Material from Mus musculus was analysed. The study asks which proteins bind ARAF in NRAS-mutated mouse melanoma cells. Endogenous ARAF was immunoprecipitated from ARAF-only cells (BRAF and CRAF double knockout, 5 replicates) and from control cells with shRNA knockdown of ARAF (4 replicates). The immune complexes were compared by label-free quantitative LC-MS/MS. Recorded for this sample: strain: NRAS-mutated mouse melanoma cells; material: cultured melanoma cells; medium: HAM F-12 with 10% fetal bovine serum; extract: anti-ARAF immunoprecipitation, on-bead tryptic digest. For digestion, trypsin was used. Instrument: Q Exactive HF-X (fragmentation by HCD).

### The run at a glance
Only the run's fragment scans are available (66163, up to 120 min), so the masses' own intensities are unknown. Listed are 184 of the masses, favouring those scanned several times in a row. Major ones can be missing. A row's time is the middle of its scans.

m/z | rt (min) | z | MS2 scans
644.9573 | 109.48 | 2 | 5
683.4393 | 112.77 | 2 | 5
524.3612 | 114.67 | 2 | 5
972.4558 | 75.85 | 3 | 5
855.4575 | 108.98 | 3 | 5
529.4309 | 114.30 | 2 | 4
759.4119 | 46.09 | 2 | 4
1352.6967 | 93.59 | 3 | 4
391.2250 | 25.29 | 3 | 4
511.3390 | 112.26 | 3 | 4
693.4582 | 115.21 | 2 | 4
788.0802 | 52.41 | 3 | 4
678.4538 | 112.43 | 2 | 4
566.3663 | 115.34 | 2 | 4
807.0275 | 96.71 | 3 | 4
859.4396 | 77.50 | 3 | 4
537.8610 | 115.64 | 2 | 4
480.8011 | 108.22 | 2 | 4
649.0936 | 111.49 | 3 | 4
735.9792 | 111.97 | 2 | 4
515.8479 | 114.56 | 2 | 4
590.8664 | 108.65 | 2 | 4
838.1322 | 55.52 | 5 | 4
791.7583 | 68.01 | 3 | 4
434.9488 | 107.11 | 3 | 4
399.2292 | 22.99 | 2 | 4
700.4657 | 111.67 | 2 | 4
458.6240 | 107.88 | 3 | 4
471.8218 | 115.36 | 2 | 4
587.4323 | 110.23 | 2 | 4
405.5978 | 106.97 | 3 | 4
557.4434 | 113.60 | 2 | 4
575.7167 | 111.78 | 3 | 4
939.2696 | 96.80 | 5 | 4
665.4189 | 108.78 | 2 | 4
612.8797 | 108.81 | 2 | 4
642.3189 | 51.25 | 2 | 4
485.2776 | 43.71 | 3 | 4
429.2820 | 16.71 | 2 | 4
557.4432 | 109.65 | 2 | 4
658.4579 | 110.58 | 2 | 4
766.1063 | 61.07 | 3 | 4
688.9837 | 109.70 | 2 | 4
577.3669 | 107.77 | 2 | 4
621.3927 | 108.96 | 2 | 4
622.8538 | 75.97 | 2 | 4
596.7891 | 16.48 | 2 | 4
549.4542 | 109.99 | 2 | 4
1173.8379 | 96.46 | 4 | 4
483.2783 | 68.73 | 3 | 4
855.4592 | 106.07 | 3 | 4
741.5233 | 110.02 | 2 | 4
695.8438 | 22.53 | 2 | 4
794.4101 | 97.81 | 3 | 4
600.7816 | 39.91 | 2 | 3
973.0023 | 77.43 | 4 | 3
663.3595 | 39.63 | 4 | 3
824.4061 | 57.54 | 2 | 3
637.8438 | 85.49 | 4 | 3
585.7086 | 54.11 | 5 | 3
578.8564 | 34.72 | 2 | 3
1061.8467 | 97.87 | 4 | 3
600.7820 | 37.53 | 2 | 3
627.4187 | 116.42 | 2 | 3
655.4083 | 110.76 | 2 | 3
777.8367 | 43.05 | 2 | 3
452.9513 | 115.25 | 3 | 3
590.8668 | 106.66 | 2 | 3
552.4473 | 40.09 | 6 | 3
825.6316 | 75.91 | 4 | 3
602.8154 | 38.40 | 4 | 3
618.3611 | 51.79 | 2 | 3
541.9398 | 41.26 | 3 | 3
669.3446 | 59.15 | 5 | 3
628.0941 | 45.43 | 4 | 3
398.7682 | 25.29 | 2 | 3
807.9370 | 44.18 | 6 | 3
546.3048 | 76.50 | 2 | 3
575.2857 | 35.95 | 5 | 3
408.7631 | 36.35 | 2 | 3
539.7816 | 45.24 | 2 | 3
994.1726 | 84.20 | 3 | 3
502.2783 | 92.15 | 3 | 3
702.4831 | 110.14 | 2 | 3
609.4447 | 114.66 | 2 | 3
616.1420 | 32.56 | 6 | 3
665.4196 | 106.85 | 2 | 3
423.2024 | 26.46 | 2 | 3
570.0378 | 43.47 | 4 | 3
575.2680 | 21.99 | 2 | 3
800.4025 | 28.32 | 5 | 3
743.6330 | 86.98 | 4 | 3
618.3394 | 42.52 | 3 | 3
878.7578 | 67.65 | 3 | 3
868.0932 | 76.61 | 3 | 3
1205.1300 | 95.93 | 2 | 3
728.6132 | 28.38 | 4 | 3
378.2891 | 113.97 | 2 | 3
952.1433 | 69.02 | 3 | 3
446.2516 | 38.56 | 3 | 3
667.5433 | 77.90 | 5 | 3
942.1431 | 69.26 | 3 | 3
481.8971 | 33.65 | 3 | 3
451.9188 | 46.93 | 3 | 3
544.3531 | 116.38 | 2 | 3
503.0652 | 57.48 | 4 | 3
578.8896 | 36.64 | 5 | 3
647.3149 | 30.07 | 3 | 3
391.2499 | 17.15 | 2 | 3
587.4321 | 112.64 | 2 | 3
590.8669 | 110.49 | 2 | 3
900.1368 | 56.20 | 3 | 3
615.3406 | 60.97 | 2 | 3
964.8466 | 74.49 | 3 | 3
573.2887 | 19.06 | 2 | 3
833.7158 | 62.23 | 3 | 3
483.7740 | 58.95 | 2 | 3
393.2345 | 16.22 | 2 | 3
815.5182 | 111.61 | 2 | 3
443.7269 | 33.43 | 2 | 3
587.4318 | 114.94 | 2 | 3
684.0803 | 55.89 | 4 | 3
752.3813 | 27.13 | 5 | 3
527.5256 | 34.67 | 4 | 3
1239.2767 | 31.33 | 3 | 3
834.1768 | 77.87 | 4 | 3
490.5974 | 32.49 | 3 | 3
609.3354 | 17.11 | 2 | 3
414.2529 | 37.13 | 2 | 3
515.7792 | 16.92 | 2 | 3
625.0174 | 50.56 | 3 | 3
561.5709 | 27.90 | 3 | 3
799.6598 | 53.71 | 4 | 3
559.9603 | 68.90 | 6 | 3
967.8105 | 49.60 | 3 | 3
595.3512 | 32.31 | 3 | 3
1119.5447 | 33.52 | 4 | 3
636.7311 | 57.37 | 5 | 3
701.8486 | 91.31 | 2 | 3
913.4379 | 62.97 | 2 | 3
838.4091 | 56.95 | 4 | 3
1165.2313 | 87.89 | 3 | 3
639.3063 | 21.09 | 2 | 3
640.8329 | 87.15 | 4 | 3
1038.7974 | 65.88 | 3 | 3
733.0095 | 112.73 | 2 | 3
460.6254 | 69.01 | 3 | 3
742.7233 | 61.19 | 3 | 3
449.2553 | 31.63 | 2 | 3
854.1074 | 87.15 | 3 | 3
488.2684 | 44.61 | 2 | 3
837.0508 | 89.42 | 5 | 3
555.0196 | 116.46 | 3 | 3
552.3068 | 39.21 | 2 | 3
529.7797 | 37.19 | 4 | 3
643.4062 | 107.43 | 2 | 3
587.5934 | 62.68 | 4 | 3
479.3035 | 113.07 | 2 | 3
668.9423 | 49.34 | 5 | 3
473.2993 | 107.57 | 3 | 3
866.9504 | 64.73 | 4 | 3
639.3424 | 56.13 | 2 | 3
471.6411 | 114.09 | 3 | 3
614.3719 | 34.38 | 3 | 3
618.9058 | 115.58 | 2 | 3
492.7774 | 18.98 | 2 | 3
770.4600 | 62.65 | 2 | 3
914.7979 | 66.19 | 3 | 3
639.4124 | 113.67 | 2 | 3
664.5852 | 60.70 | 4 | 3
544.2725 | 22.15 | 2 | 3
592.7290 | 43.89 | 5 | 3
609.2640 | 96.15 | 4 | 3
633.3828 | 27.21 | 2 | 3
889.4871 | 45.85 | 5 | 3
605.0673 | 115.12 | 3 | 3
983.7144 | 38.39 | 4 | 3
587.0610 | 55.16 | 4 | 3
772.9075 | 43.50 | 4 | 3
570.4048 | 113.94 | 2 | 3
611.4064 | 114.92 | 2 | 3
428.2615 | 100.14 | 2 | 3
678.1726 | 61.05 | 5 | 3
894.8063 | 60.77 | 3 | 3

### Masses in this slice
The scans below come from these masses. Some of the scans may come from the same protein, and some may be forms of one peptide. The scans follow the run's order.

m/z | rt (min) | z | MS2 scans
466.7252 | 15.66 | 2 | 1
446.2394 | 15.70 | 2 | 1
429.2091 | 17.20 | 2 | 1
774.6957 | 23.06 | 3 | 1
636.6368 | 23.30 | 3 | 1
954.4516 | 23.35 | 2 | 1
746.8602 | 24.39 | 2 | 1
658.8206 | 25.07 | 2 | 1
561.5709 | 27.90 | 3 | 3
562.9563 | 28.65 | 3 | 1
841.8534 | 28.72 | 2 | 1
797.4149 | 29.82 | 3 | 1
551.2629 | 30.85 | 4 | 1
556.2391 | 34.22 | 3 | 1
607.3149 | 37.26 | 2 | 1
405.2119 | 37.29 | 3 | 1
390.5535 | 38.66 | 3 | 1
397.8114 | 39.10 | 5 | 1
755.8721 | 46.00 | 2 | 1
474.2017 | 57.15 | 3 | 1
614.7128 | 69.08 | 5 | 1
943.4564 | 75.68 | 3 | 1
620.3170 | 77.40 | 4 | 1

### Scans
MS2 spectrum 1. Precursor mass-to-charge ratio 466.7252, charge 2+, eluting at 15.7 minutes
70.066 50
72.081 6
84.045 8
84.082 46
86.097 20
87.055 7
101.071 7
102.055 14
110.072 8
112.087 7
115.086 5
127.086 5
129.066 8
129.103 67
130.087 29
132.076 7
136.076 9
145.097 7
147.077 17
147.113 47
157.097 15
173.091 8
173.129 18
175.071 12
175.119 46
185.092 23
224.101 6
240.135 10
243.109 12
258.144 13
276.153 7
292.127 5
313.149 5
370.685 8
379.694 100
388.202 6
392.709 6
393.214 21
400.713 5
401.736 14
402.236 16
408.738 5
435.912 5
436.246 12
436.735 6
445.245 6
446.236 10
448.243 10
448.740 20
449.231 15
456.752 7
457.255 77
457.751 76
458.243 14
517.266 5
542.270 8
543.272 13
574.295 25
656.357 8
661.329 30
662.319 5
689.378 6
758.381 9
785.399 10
Ions assigned: 175.119 y1 | 446.236 y4 | 574.295 y6 | 661.329 y7 | 758.381 y8 | 379.694 y8^2+ | 175.071 b2 | 370.685 y8-18^2+ | 147.077 a2 | 313.149 int. PSGA | 70.066 Imm-P | 112.087 Imm-R-17
Ranked matches:
- SSPSGASSPR | very strong, 99%
Source protein: E3 ubiquitin-protein ligase MYCBP2 (Mycbp2, Q7TPH6)

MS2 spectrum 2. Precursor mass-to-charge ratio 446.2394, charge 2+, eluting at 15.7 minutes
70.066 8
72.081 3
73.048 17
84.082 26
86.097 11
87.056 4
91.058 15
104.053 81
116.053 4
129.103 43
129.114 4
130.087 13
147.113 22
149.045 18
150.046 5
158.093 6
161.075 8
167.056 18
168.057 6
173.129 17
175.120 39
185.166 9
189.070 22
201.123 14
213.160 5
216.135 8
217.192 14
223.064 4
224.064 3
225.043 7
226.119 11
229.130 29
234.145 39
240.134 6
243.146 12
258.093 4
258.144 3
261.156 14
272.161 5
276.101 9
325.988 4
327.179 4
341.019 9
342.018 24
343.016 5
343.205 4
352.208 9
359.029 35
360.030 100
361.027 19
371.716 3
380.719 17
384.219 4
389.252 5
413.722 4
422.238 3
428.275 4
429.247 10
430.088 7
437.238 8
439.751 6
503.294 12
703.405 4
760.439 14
Ions assigned: 147.113 y1 | 261.156 y2 | 389.252 y3 | 503.294 y4 | 703.405 y6 | 352.208 y6^2+ | 760.439 y7 | 380.719 y7^2+ | 189.070 b2 | 276.101 b3 | 129.103 y1-18 | 130.087 y1-17 | 243.146 y2-18 | 343.205 y6-18^2+ | 371.716 y7-18^2+ | 258.093 b3-18 | 161.075 a2 | 437.238 p-18^2+ | 240.134 int. GSI-18 | 258.144 int. GSI | 84.082 Imm-K-17 | 86.097 Imm-L/I | 87.056 Imm-N | 104.053 Imm-M
Ranked matches:
- MGSINKNK | very strong, 99%
Source protein: E3 ubiquitin-protein ligase MYCBP2 (Mycbp2, Q7TPH6)

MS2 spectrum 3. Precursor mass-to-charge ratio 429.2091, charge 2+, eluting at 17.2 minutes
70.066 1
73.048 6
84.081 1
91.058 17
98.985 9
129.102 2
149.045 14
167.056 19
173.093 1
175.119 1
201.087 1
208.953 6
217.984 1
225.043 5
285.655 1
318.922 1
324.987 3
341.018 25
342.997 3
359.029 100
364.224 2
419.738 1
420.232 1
Ions assigned: 175.119 y1 | 285.655 y6^2+ | 201.087 b2 | 173.093 a2 | 70.066 Imm-P
Ranked matches:
- AESPGPGSR | strong, 90%
Source protein: E3 ubiquitin-protein ligase MYCBP2 (Mycbp2, Q7TPH6)

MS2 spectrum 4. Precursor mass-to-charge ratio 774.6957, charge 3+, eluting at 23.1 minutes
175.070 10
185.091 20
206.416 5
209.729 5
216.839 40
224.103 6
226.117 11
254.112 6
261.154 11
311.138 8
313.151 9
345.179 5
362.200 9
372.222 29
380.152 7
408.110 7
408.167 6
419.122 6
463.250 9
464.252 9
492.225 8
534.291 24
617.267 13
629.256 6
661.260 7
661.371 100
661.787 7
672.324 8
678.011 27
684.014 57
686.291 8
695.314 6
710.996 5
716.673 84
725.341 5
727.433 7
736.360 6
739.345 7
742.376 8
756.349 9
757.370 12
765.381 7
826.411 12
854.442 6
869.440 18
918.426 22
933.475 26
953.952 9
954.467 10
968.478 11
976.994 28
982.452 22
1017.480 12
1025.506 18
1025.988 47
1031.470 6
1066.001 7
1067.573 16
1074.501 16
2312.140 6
Ions assigned: 372.222 y3 | 727.433 y6 | 1067.573 y9 | 534.291 y9^2+ | 918.426 y16^2+ | 953.952 y17^2+ | 982.452 y18^2+ | 1025.988 y19^2+ | 1074.501 y20^2+ | 716.673 y20^3+ | 175.070 b2 | 869.440 y16-98^2+ | 933.475 y18-98^2+ | 976.994 y19-98^2+ | 1017.480 y19-17^2+ | 1025.506 y20-98^2+ | 1066.001 y20-17^2+ | 254.112 b3-18 | 492.225 b11-18^2+ | 313.151 int. PSGA
Ranked matches:
- SSPSGASSPRSSS(ph)PQDKNLPQK | very weak, 35%
- SSPSGASS(ph)PRSSSPQDKNLPQK | very weak, 20%
- SSPSGASSPRS(ph)SSPQDKNLPQK | very weak, 20%
- SSPSGAS(ph)SPRSSSPQDKNLPQK | very weak, 10%
Localization is not certain.
Source protein: E3 ubiquitin-protein ligase MYCBP2 (Mycbp2, Q7TPH6), if the peptide is right

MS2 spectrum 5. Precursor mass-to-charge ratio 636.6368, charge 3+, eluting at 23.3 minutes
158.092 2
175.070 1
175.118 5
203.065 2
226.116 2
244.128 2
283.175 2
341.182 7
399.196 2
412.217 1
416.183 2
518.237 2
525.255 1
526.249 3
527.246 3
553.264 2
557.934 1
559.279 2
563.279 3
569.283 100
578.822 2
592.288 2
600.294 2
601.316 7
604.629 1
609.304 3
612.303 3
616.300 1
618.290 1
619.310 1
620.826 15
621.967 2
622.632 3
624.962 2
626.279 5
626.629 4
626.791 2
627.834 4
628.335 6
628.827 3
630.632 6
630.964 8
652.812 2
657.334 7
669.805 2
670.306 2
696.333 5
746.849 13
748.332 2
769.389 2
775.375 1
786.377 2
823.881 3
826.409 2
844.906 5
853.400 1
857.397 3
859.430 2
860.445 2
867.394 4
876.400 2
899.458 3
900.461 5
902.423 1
Ions assigned: 175.118 y1 | 657.334 y7 | 786.377 y8 | 857.397 y9 | 609.304 y12^2+ | 652.812 y13^2+ | 696.333 y14^2+ | 569.283 y17^3+ | 203.065 b2 | 416.183 b4 | 748.332 b8 | 526.249 b10^2+ | 626.279 b12^2+ | 669.805 b13^2+ | 746.849 b15^2+ | 823.881 b17^2+ | 867.394 b18^2+ | 158.092 y1-17 | 399.196 y4-17 | 553.264 y6-17 | 600.294 y12-18^2+ | 844.906 y17-17^2+ | 902.423 y18-17^2+ | 175.070 a2 | 630.632 p-18^3+ | 630.964 p-17^3+ | 670.306 b13^2+ isotope
Ranked matches:
- SDGRTSSGFRAESPGPGSR | very strong, 99%
Source protein: E3 ubiquitin-protein ligase MYCBP2 (Mycbp2, Q7TPH6)

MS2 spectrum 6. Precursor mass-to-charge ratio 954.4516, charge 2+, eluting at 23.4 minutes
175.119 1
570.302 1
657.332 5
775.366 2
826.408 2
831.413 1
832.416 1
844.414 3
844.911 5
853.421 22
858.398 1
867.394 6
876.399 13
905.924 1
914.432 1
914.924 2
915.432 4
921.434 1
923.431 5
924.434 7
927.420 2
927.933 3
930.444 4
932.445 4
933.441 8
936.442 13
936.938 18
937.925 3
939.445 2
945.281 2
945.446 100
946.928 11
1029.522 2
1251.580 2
Same neutral mass as scan 5, in a different charge state and at about the same time. The peaks in common include scan 5's b18^2+, y1 and y7.
Ions assigned: 175.119 y1 | 570.302 y6 | 657.332 y7 | 853.421 y17^2+ | 1251.580 b12 | 867.394 b18^2+ | 844.414 y17-18^2+ | 844.911 y17-17^2+ | 858.398 b18-18^2+ | 945.446 p-18^2+
Ranked matches:
- SDGRTSSGFRAESPGPGSR | weak, 60%
Source protein: E3 ubiquitin-protein ligase MYCBP2 (Mycbp2, Q7TPH6), if the peptide is right

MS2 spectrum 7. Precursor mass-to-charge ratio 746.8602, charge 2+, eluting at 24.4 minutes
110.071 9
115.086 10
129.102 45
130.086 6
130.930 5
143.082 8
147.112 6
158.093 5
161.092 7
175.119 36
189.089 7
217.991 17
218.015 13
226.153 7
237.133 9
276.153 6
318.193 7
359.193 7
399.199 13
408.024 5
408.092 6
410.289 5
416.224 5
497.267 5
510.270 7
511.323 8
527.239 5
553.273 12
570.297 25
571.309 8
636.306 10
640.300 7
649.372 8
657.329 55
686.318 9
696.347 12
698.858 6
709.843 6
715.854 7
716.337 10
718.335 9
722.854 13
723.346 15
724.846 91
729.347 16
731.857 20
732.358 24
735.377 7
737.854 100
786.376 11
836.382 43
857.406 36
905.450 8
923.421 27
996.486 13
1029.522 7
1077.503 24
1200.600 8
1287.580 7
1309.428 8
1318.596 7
Compared with scan 5, this peptide measures about 415.18 Da lighter. The peaks in common include that scan's y1, y7, y8, y9 and y14^2+.
Ions assigned: 175.119 y1 | 416.224 y4 | 570.297 y6 | 657.329 y7 | 786.376 y8 | 857.406 y9 | 696.347 y14^2+ | 189.089 b2 | 636.306 b6 | 836.382 b8 | 923.421 b9 | 1077.503 b11 | 1318.596 b14 | 158.093 y1-17 | 399.199 y4-17 | 553.273 y6-17 | 640.300 y7-17 | 996.486 y10-17 | 161.092 a2 | 737.854 p-18^2+
Ranked matches:
- TSSGFRAESPGPGSR | very strong, 99%
Source protein: E3 ubiquitin-protein ligase MYCBP2 (Mycbp2, Q7TPH6)

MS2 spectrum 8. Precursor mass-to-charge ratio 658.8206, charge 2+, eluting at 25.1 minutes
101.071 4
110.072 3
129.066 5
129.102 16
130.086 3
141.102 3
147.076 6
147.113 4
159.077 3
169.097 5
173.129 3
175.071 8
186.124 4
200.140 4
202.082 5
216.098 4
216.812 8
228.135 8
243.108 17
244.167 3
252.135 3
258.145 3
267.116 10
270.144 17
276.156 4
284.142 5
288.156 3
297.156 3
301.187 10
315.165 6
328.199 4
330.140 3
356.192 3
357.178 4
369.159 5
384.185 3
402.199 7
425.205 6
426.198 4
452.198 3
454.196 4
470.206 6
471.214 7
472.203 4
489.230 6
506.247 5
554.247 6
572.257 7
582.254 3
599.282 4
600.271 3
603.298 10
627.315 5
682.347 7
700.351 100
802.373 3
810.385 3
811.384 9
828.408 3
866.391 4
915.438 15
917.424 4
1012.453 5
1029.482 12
Ions assigned: 147.113 y1 | 276.156 y2 | 506.247 y4 | 603.298 y5 | 700.351 y6 | 828.408 y7 | 915.438 y8 | 1029.482 y9 | 175.071 b2 | 288.156 b3 | 402.199 b4 | 489.230 b5 | 129.102 y1-18 | 130.086 y1-17 | 258.145 y2-18 | 682.347 y6-18 | 1012.453 y9-17 | 270.144 b3-18 | 384.185 b4-18 | 471.214 b5-18 | 472.203 b5-17 | 599.282 b6-18 | 147.076 a2 | 200.140 int. LN-28 | 202.082 int. NS | 216.098 int. SQ | 228.135 int. LN | 297.156 int. SLN-18 | 315.165 int. SLN | 330.140 int. NSQ | 425.205 int. PPTE | 554.247 int. PPTEE | 101.071 Imm-Q
Ranked matches:
- SSLNSQPPTEEK | very strong, 99%
Source protein: E3 ubiquitin-protein ligase MYCBP2 (Mycbp2, Q7TPH6)

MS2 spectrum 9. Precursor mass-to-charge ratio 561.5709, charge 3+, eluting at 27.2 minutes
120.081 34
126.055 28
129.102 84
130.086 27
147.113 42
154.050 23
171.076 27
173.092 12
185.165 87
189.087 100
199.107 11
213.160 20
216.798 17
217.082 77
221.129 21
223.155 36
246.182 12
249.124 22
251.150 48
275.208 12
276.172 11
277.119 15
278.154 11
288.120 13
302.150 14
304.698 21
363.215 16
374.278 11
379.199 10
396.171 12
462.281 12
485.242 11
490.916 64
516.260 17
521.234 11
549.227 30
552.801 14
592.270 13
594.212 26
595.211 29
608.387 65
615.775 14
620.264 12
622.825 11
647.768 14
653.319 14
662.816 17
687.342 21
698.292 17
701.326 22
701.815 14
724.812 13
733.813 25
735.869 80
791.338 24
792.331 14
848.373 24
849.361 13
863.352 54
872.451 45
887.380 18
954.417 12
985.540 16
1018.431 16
Ions assigned: 147.113 y1 | 278.154 y2 | 379.199 y3 | 516.260 y4 | 653.319 y5 | 887.380 y7 | 1018.431 y8 | 647.768 y10^2+ | 698.292 y11^2+ | 733.813 y12^2+ | 217.082 b2 | 288.120 b3 | 129.102 y1-18 | 130.086 y1-17 | 615.775 y10-64^2+ | 701.815 y12-64^2+ | 724.812 y12-18^2+ | 189.087 a2 | 120.081 Imm-F
Ranked matches:
- SEATFEMSM(ox)HHTMK | strong, 95%
Source protein: E3 ubiquitin-protein ligase MYCBP2 (Mycbp2, Q7TPH6)

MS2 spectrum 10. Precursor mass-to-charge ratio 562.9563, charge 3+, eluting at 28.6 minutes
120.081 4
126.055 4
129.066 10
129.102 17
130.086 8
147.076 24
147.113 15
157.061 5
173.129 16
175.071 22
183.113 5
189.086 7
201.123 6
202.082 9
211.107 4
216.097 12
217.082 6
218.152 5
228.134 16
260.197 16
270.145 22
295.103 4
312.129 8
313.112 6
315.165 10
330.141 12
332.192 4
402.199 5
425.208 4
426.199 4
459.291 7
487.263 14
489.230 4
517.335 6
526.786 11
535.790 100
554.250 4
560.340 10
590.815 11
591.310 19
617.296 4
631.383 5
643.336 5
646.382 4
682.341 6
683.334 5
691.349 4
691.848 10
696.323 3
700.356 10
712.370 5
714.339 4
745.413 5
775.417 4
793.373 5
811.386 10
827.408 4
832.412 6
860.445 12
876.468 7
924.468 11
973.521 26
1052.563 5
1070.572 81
Relative to scan 8, this peptide measures about 370.22 Da heavier. The peaks in common include that scan's b2, b4, b5 and y1. Shifted by that mass: that scan's y2 to 646.382 (y5 here), y4 to 876.468 (y7 here), y5 to 973.521 (y8 here), y6 to 1070.572 (y9 here).
Ions assigned: 147.113 y1 | 260.197 y2 | 517.335 y4 | 646.382 y5 | 775.417 y6 | 876.468 y7 | 973.521 y8 | 487.263 y8^2+ | 1070.572 y9 | 535.790 y9^2+ | 643.336 y11^2+ | 700.356 y12^2+ | 175.071 b2 | 402.199 b4 | 489.230 b5 | 714.339 b7 | 129.102 y1-18 | 130.086 y1-17 | 1052.563 y9-18 | 526.786 y9-18^2+ | 590.815 y10-18^2+ | 591.310 y10-17^2+ | 691.349 y12-18^2+ | 691.848 y12-17^2+ | 157.061 b2-18 | 270.145 b3-18 | 147.076 a2 | 173.129 int. SL-28 | 183.113 int. SL-18 | 201.123 int. SL | 202.082 int. NS | 216.097 int. SQ | 228.134 int. LN | 312.129 int. NSQ-18 | 315.165 int. SLN | 330.141 int. NSQ | 682.341 int. PPTEEK
Ranked matches:
- SSLNSQPPTEEKEIK | very strong, 99%
Source protein: E3 ubiquitin-protein ligase MYCBP2 (Mycbp2, Q7TPH6)

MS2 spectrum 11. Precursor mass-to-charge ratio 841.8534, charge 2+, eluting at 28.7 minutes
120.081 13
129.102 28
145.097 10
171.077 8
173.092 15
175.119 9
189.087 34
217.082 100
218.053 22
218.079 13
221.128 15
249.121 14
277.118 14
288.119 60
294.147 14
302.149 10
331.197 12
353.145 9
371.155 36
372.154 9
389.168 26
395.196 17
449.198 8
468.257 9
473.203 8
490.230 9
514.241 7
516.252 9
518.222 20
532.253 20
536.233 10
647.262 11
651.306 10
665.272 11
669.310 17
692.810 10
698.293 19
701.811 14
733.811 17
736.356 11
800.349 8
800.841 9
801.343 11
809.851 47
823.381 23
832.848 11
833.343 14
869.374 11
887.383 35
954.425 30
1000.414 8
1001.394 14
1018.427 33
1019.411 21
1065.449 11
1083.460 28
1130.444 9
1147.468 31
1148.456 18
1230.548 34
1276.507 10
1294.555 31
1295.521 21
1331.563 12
Same neutral mass as scan 9, in a different charge state, but 2 min later. A modification may sit on another residue here, which would move the fragments between the two sites. Recurring here: scan 9's b2, b3, y7, y8, y11^2+ and y12^2+.
Ions assigned: 294.147 y2 | 395.196 y3 | 532.253 y4 | 669.310 y5 | 800.349 y6 | 887.383 y7 | 1018.427 y8 | 1147.468 y9 | 1294.555 y10 | 698.293 y11^2+ | 733.811 y12^2+ | 217.082 b2 | 288.119 b3 | 389.168 b4 | 536.233 b5 | 665.272 b6 | 129.102 y1-18 | 277.118 y2-17 | 331.197 y3-64 | 468.257 y4-64 | 514.241 y4-18 | 651.306 y5-18 | 736.356 y6-64 | 823.381 y7-64 | 869.374 y7-18 | 954.425 y8-64 | 1000.414 y8-18 | 1001.394 y8-17 | 1083.460 y9-64 | 1130.444 y9-17 | 1276.507 y10-18 | 701.811 y12-64^2+ | 371.155 b4-18 | 518.222 b5-18 | 647.262 b6-18 | 189.087 a2 | 809.851 p-64^2+ | 832.848 p-18^2+ | 833.343 p-17^2+ | 145.097 int. AT-28 | 173.092 int. AT | 221.128 int. TF-28 | 249.121 int. TF | 449.198 int. EATF | 120.081 Imm-F
Ranked matches:
- SEATFEMSMHHTM(ox)K | very strong, 99%
Source protein: E3 ubiquitin-protein ligase MYCBP2 (Mycbp2, Q7TPH6)

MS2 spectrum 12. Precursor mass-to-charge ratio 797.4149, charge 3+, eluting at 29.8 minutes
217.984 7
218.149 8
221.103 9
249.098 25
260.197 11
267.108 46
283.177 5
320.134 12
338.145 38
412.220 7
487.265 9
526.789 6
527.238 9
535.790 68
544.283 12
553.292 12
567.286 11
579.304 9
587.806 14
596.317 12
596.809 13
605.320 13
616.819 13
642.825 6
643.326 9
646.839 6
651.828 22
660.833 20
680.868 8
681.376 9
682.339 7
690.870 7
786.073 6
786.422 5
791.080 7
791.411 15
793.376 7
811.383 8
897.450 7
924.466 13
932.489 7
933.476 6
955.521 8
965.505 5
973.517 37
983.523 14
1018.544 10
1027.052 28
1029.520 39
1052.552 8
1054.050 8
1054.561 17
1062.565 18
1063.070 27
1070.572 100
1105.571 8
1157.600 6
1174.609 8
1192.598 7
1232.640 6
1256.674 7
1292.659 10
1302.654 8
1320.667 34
Against scan 10, this peptide measures about 703.38 Da heavier. Recurring here: that scan's y2, y8, y8^2+, y9, y9^2+ and y11^2+. Moved by the same mass: that scan's b4 to 1105.571 (b10 here), b5 to 1192.598 (b11 here).
Ions assigned: 260.197 y2 | 973.517 y8 | 487.265 y8^2+ | 1070.572 y9 | 535.790 y9^2+ | 643.326 y11^2+ | 1027.052 y18^2+ | 1062.565 y19^2+ | 267.108 b2 | 338.145 b3 | 791.411 b7 | 1105.571 b10 | 553.292 b10^2+ | 1192.598 b11 | 596.809 b11^2+ | 1320.667 b12 | 660.833 b12^2+ | 955.521 y8-18 | 1052.552 y9-18 | 526.789 y9-18^2+ | 1018.544 y18-17^2+ | 1054.050 y19-17^2+ | 249.098 b2-18 | 320.134 b3-18 | 544.283 b10-18^2+ | 1174.609 b11-18 | 587.806 b11-18^2+ | 1302.654 b12-18 | 651.828 b12-18^2+ | 682.339 int. PPTEEK | 1063.070 y19^2+ isotope
Ranked matches:
- EHAPIRSSLNSQPPTEEKEIK | strong, 90%
Source protein: E3 ubiquitin-protein ligase MYCBP2 (Mycbp2, Q7TPH6)

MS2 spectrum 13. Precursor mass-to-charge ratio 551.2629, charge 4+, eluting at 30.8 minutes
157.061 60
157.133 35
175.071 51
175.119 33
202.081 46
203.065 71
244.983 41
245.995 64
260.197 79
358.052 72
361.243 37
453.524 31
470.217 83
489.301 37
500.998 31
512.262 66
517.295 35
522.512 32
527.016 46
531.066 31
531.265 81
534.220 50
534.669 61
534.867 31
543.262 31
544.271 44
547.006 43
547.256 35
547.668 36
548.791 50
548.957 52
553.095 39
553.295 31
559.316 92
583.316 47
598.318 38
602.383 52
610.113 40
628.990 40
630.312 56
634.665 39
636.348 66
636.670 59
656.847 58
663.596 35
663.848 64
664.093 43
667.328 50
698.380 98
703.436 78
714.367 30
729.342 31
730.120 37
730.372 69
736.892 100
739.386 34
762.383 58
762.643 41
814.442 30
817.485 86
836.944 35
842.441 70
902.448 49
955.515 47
Ions assigned: 260.197 y2 | 361.243 y3 | 489.301 y4 | 602.383 y5 | 703.436 y6 | 817.485 y7 | 583.316 y10^2+ | 667.328 y17^3+ | 203.065 b2 | 534.220 b14^3+ | 714.367 y12-18^2+ | 470.217 b9-98^2+ | 175.071 a2 | 547.006 p-17^4+ | 547.256 p-17^4+ isotope
Ranked matches:
- SDSHSRSLS(ph)PNHNTLQTLK | weak, 40%
- SDSHSRS(ph)LSPNHNTLQTLK | very weak, 15%
- SDSHS(ph)RSLSPNHNTLQTLK | very weak, 15%
- S(ph)DSHSRSLSPNHNTLQTLK | very weak, 10%
Localization is not certain.
Source protein: E3 ubiquitin-protein ligase MYCBP2 (Mycbp2, Q7TPH6), if the peptide is right

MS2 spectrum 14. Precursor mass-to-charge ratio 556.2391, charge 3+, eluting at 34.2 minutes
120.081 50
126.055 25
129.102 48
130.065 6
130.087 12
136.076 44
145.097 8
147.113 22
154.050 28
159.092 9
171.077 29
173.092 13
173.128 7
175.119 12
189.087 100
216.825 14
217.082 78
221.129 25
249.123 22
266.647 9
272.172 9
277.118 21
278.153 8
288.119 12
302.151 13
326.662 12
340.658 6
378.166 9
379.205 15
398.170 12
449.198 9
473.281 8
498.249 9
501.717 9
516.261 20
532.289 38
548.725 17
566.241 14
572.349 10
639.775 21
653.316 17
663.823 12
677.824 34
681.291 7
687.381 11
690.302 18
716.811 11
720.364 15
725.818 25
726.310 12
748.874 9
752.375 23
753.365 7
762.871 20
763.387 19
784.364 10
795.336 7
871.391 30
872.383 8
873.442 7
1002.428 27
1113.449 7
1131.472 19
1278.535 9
Compared with scan 9, this peptide measures about 16.00 Da lighter. The peaks in common include scan 9's b2, b3, y1, y2, y3, y4 and y5. Shifted by that mass, divided by the ion's charge: scan 9's y7 to 871.391, y8 to 1002.428, y10^2+ to 639.775, y11^2+ to 690.302, y12^2+ to 725.818.
Ions assigned: 147.113 y1 | 278.153 y2 | 379.205 y3 | 516.261 y4 | 653.316 y5 | 784.364 y6 | 871.391 y7 | 1002.428 y8 | 501.717 y8^2+ | 1131.472 y9 | 566.241 y9^2+ | 1278.535 y10 | 639.775 y10^2+ | 690.302 y11^2+ | 725.818 y12^2+ | 217.082 b2 | 288.119 b3 | 129.102 y1-18 | 130.087 y1-17 | 498.249 y4-18 | 681.291 y11-18^2+ | 716.811 y12-18^2+ | 189.087 a2 | 145.097 int. AT-28 | 173.092 int. AT | 221.129 int. TF-28 | 249.123 int. TF | 277.118 int. FE | 378.166 int. TFE | 120.081 Imm-F
Ranked matches:
- SEATFEMSMHHTMK | very strong, 99%
Source protein: E3 ubiquitin-protein ligase MYCBP2 (Mycbp2, Q7TPH6)

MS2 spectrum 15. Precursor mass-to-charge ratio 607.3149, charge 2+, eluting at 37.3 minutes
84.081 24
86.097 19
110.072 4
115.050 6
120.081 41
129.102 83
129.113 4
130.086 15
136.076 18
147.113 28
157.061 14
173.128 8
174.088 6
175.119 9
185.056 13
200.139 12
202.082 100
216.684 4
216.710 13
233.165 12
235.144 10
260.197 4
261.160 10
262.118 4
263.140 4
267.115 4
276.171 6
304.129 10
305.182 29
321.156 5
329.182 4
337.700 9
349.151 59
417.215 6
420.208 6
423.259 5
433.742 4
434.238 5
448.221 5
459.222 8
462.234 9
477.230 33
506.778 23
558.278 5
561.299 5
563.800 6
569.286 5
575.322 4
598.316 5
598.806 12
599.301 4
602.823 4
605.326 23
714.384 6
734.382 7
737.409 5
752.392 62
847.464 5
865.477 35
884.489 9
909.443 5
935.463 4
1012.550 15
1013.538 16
Ions assigned: 147.113 y1 | 305.182 y3 | 420.208 y4 | 477.230 y5 | 605.326 y6 | 752.392 y7 | 865.477 y8 | 1012.550 y9 | 506.778 y9^2+ | 563.800 y10^2+ | 202.082 b2 | 349.151 b3 | 462.234 b4 | 909.443 b8 | 129.102 y1-18 | 130.086 y1-17 | 459.222 y5-18 | 734.382 y7-18 | 847.464 y8-18 | 185.056 b2-17 | 174.088 a2 | 321.156 a3 | 434.238 a4 | 598.806 p-17^2+ | 233.165 int. FL-28 | 261.160 int. FL | 262.118 int. NF | 276.171 int. FK | 448.221 int. FKGD | 84.081 Imm-K-17 | 86.097 Imm-L/I | 120.081 Imm-F
Ranked matches:
- SNFLFKGDGTK | very strong, 99%
Source protein: E3 ubiquitin-protein ligase MYCBP2 (Mycbp2, Q7TPH6)

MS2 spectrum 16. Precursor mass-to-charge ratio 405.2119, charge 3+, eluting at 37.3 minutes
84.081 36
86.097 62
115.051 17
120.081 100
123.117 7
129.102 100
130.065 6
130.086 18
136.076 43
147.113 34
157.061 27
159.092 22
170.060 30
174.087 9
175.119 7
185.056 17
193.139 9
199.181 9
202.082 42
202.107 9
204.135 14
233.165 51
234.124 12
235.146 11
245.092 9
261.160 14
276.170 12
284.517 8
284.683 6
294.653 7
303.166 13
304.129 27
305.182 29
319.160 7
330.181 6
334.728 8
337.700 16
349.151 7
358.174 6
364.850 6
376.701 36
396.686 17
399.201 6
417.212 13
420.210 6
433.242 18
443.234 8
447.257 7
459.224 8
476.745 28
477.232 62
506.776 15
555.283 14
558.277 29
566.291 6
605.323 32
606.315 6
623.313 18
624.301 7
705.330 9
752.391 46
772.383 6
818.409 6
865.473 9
The same neutral mass as scan 15, at another charge and at about the same time. Shared peaks include scan 15's y1, y3, y4, y5, y6, y7, y8 and y9^2+.
Ions assigned: 147.113 y1 | 305.182 y3 | 420.210 y4 | 477.232 y5 | 605.323 y6 | 303.166 y6^2+ | 752.391 y7 | 376.701 y7^2+ | 865.473 y8 | 433.242 y8^2+ | 506.776 y9^2+ | 202.082 b2 | 349.151 b3 | 129.102 y1-18 | 130.086 y1-17 | 459.224 y5-18 | 294.653 y6-17^2+ | 555.283 y10-17^2+ | 185.056 b2-17 | 174.087 a2 | 233.165 int. FL-28 | 261.160 int. FL | 276.170 int. FK | 358.174 int. KGDG | 84.081 Imm-K-17 | 86.097 Imm-L/I | 120.081 Imm-F
Ranked matches:
- SNFLFKGDGTK | very strong, 99%
Source protein: E3 ubiquitin-protein ligase MYCBP2 (Mycbp2, Q7TPH6)

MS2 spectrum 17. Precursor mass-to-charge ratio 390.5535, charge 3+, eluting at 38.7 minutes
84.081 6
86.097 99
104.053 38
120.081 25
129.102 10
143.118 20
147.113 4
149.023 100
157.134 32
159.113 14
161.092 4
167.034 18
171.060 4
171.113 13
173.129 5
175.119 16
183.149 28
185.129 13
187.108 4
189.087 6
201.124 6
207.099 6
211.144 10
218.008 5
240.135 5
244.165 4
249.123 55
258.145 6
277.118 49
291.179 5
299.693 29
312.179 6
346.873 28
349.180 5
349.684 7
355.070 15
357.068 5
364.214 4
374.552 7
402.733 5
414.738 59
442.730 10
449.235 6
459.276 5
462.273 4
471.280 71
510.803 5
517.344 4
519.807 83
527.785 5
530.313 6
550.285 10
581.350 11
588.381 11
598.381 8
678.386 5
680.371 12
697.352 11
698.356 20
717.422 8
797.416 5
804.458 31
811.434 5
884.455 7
Ions assigned: 175.119 y1 | 598.381 y5 | 299.693 y5^2+ | 364.214 y6^2+ | 414.738 y7^2+ | 471.280 y8^2+ | 519.807 y9^2+ | 346.873 y9^3+ | 581.350 y5-17 | 291.179 y5-17^2+ | 462.273 y8-18^2+ | 510.803 y9-18^2+ | 86.097 Imm-L/I | 104.053 Imm-M
Ranked matches:
- MPLTEPLRGR | very strong, 99%
Source protein: E3 ubiquitin-protein ligase MYCBP2 (Mycbp2, Q7TPH6)

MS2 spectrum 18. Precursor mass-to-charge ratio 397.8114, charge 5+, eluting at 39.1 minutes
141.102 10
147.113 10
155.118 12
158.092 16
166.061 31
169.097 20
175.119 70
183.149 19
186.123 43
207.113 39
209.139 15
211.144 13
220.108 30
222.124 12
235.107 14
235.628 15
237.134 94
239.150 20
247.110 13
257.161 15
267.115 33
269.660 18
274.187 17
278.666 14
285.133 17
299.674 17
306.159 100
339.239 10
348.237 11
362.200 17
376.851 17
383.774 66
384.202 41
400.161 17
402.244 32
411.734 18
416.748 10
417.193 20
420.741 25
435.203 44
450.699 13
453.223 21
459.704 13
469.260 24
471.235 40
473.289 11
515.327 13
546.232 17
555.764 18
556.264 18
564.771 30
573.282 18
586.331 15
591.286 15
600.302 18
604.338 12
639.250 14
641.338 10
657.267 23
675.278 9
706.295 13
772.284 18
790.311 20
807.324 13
Ions assigned: 175.119 y1 | 306.159 y2 | 435.203 y3 | 807.324 y6 | 573.282 y9^2+ | 237.134 b2 | 384.202 b3 | 471.235 b4 | 641.338 b6 | 420.741 b8^2+ | 469.260 b9^2+ | 158.092 y1-17 | 417.193 y3-18 | 546.232 y4-17 | 675.278 y5-17 | 790.311 y6-17 | 459.704 y7-17^2+ | 564.771 y9-17^2+ | 453.223 b4-18 | 411.734 b8-18^2+ | 209.139 a2 | 141.102 int. AP-28 | 169.097 int. AP | 183.149 int. PL-28 | 186.123 int. GK | 207.113 int. FS-28 | 211.144 int. PL | 235.107 int. FS | 257.161 int. GKA | 285.133 int. HF | 339.239 int. PLK
Ranked matches:
- VHFSIGKAPLKDEQEMR | very strong, 99%
Source protein: E3 ubiquitin-protein ligase MYCBP2 (Mycbp2, Q7TPH6)

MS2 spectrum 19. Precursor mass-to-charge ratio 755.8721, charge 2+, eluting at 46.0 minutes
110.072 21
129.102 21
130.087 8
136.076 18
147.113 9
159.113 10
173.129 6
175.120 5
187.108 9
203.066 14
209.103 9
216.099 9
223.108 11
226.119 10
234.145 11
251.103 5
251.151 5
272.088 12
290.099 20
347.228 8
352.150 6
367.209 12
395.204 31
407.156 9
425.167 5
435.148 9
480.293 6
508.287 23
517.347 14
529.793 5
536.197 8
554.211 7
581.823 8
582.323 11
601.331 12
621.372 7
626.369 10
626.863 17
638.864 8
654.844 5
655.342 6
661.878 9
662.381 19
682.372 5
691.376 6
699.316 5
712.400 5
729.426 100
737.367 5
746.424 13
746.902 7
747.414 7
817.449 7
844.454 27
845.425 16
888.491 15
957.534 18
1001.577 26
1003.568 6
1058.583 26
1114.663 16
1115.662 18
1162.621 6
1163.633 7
Ions assigned: 147.113 y1 | 517.347 y4 | 729.426 y6 | 844.454 y7 | 957.534 y8 | 1058.583 y9 | 529.793 y9^2+ | 654.844 y11^2+ | 203.066 b2 | 290.099 b3 | 554.211 b5 | 129.102 y1-18 | 130.087 y1-17 | 712.400 y6-17 | 272.088 b3-18 | 435.148 b4-18 | 536.197 b5-18 | 352.150 int. SYT | 136.076 Imm-Y | 655.342 y11^2+ isotope
Ranked matches:
- SDSYTLDPDTLRK | very strong, 99%
Source protein: E3 ubiquitin-protein ligase MYCBP2 (Mycbp2, Q7TPH6)

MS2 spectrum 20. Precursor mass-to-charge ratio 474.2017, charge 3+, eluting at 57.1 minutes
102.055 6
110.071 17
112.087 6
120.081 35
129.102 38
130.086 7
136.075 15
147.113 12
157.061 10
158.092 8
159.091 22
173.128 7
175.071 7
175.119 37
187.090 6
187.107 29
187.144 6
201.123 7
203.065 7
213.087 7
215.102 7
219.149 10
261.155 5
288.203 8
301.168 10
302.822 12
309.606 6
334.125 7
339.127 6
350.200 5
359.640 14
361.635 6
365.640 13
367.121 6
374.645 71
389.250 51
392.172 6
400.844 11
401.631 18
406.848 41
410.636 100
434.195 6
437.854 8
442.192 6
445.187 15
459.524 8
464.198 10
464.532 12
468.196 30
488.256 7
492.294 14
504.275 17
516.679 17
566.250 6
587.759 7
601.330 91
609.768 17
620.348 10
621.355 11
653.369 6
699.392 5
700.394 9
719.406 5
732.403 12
Ions assigned: 175.119 y1 | 288.203 y2 | 389.250 y3 | 504.275 y4 | 601.330 y5 | 301.168 y5^2+ | 434.195 y7^2+ | 566.250 y9^2+ | 609.768 y10^2+ | 406.848 y10^3+ | 445.187 y11^3+ | 203.065 b2 | 158.092 y1-17 | 175.071 a2 | 468.196 p-18^3+ | 112.087 Imm-R-17 | 136.075 Imm-Y
Ranked matches:
- SDSYTLDPDTLR with a calcium ion in place of two protons (+37.947 Da); the site is not settled | strong, 90%
Source protein: E3 ubiquitin-protein ligase MYCBP2 (Mycbp2, Q7TPH6)

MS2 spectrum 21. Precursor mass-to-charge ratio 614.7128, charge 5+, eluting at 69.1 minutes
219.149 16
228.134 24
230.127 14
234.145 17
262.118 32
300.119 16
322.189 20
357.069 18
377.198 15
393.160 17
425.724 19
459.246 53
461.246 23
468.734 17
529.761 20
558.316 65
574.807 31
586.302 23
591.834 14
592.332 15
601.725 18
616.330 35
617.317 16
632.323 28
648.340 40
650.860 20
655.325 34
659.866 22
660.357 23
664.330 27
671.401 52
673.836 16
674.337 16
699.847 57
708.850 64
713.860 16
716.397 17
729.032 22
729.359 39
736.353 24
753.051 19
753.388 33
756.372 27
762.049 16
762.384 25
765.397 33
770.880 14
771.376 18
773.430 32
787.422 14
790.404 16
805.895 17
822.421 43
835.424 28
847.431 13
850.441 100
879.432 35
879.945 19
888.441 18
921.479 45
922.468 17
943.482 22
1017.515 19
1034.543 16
Ions assigned: 234.145 y2 | 616.330 y6 | 753.388 y7 | 377.198 y7^2+ | 850.441 y8 | 425.724 y8^2+ | 921.479 y9 | 461.246 y9^2+ | 574.807 y11^2+ | 648.340 y12^2+ | 713.860 y13^2+ | 770.880 y14^2+ | 529.761 b8^2+ | 586.302 b9^2+ | 708.850 b12^2+ | 765.397 b13^2+ | 822.421 b14^2+ | 664.330 b11-18^2+ | 659.866 b12-98^2+ | 699.847 b12-18^2+ | 773.430 b14-98^2+ | 228.134 int. LN | 262.118 int. FN | 393.160 int. NMF | 771.376 y14^2+ isotope
Ranked matches:
- LKNRHS(ph)LEISSALNMFNIAPHGPDISK | strong, 90%
Source protein: E3 ubiquitin-protein ligase MYCBP2 (Mycbp2, Q7TPH6)

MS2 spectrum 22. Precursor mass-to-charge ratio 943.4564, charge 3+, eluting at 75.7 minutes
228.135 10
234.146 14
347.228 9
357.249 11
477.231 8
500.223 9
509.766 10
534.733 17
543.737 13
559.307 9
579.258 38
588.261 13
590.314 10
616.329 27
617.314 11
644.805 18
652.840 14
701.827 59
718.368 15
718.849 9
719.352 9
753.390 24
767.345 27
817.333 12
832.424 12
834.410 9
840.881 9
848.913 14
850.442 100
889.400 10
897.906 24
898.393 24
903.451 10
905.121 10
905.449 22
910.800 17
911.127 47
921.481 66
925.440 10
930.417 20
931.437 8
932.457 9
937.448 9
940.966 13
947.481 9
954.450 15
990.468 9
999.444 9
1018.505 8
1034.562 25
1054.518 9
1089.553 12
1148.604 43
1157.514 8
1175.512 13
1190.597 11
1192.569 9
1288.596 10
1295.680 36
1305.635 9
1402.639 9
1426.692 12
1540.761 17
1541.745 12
Against scan 21, the neutral mass is about 241.18 Da lighter. Recurring here: scan 21's y2, y6, y7, y8 and y9. Shifted by that mass, divided by the ion's charge: that scan's b12^2+ to 588.261 (b10^2+ here), b13^2+ to 644.805 (b11^2+ here), b14^2+ to 701.827 (b12^2+ here).
Ions assigned: 234.146 y2 | 347.228 y3 | 559.307 y5 | 616.329 y6 | 753.390 y7 | 850.442 y8 | 921.481 y9 | 1034.562 y10 | 1148.604 y11 | 1295.680 y12 | 1540.761 y14 | 817.333 b6 | 930.417 b7 | 1175.512 b10 | 588.261 b10^2+ | 1288.596 b11 | 644.805 b11^2+ | 1402.639 b12 | 701.827 b12^2+ | 767.345 b13^2+ | 840.881 b14^2+ | 897.906 b15^2+ | 954.450 b16^2+ | 832.424 y8-18 | 477.231 b4-98 | 590.314 b5-98 | 719.352 b6-98 | 999.444 b8-18 | 500.223 b8-18^2+ | 543.737 b9-18^2+ | 1157.514 b10-18 | 579.258 b10-18^2+ | 652.840 b12-98^2+ | 718.368 b13-98^2+ | 848.913 b15-98^2+ | 889.400 b15-17^2+ | 905.449 b16-98^2+ | 940.966 b17-98^2+ | 1192.569 b22-98^2+ | 910.800 p-98^3+ | 937.448 p-18^3+ | 228.135 int. LN | 911.127 p-98^3+ isotope
Ranked matches:
- NRHS(ph)LEISSALNMFNIAPHGPDISK | very strong, 98%
Source protein: E3 ubiquitin-protein ligase MYCBP2 (Mycbp2, Q7TPH6)

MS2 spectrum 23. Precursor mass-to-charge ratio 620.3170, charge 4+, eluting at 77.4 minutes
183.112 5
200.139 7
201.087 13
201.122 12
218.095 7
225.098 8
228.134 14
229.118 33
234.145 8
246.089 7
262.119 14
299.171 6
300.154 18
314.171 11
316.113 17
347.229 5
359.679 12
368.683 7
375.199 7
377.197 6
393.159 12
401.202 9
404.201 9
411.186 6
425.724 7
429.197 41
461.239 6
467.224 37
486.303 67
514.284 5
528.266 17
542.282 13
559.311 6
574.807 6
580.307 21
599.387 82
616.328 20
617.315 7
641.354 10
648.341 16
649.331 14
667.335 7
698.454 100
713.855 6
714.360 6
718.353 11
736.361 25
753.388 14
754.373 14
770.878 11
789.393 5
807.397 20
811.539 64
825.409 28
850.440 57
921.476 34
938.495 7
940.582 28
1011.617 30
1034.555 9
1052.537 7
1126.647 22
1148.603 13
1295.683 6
Relative to scan 22, the neutral mass is about 350.11 Da lighter. Shared peaks include that scan's y5, y6, y7, y8, y9, y10, y11 and y12. Moved by the same mass: that scan's b6 to 467.224 (b4 here), b7 to 580.307 (b5 here), b10 to 825.409 (b8 here), b11 to 938.495 (b9 here), b12 to 1052.537 (b10 here).
Ions assigned: 234.145 y2 | 347.229 y3 | 559.311 y5 | 616.328 y6 | 753.388 y7 | 377.197 y7^2+ | 850.440 y8 | 425.724 y8^2+ | 921.476 y9 | 461.239 y9^2+ | 1034.555 y10 | 1148.603 y11 | 574.807 y11^2+ | 1295.683 y12 | 648.341 y12^2+ | 713.855 y13^2+ | 770.878 y14^2+ | 714.360 y20^3+ | 225.098 b2 | 467.224 b4 | 580.307 b5 | 667.335 b6 | 754.373 b7 | 825.409 b8 | 938.495 b9 | 1052.537 b10 | 542.282 y5-17 | 300.154 y6-17^2+ | 649.331 b6-18 | 736.361 b7-18 | 368.683 b7-18^2+ | 807.397 b8-18 | 404.201 b8-18^2+ | 183.112 int. SL-18 | 200.139 int. LN-28 | 201.122 int. SL | 218.095 int. NM-28 | 228.134 int. LN | 246.089 int. NM | 262.119 int. FN | 299.171 int. ALN | 375.199 int. FNI | 393.159 int. NMF
Ranked matches:
- HSLEISSALNMFNIAPHGPDISK | very strong, 99%
Source protein: E3 ubiquitin-protein ligase MYCBP2 (Mycbp2, Q7TPH6)
Probable co-eluting peptide: IDAELVLPTIR (2+), giving 229.118 b2 | 429.197 b4 | 486.303 y4 | 599.387 y5 | 641.354 b6 | 698.454 y6 | 811.539 y7 | 940.582 y8 | 1011.617 y9 | 1126.647 y10

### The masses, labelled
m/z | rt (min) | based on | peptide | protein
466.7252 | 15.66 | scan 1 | SSPSGASSPR | Mycbp2
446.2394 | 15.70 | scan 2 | MGSINKNK | Mycbp2
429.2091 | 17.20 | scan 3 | AESPGPGSR | Mycbp2
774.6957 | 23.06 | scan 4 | SSPSGASSPRSSS(ph)PQDKNLPQK (only a guess) | Mycbp2, if the peptide is right
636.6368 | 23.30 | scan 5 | SDGRTSSGFRAESPGPGSR | Mycbp2
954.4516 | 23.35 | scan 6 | SDGRTSSGFRAESPGPGSR (uncertain) | Mycbp2, if the peptide is right
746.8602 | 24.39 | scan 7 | TSSGFRAESPGPGSR | Mycbp2
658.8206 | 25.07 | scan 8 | SSLNSQPPTEEK | Mycbp2
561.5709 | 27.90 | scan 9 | SEATFEMSM(ox)HHTMK | Mycbp2
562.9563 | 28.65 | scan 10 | SSLNSQPPTEEKEIK | Mycbp2
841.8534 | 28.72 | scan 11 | SEATFEMSMHHTM(ox)K | Mycbp2
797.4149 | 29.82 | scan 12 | EHAPIRSSLNSQPPTEEKEIK | Mycbp2
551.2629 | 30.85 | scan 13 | SDSHSRSLS(ph)PNHNTLQTLK (only a guess) | Mycbp2, if the peptide is right
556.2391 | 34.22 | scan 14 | SEATFEMSMHHTMK | Mycbp2
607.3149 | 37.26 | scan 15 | SNFLFKGDGTK | Mycbp2
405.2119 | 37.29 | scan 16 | SNFLFKGDGTK | Mycbp2
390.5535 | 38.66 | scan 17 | MPLTEPLRGR | Mycbp2
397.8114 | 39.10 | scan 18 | VHFSIGKAPLKDEQEMR | Mycbp2
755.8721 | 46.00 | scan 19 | SDSYTLDPDTLRK | Mycbp2
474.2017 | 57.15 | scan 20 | SDSYTLDPDTLR with a calcium ion in place of two protons (+37.947 Da); the site is not settled | Mycbp2
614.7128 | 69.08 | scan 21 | LKNRHS(ph)LEISSALNMFNIAPHGPDISK | Mycbp2
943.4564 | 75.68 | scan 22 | NRHS(ph)LEISSALNMFNIAPHGPDISK | Mycbp2
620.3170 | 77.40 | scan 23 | HSLEISSALNMFNIAPHGPDISK | Mycbp2

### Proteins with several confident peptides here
- Scans 1, 2, 3, 5, 7, 8, 9, 10, 11, 12, 14, 15, 16, 17, 18, 19, 20, 21, 22 and 23: 17 peptides of E3 ubiquitin-protein ligase MYCBP2 (Mycbp2, Q7TPH6). These scans cover residues 2872-2890, 2904-2913, 2943-2955, 2958-2967, 3039-3055, 3076-3086, 3136-3191 and 3210-3223 of its 4749 residues. Scans 4, 6 and 13 may belong here too.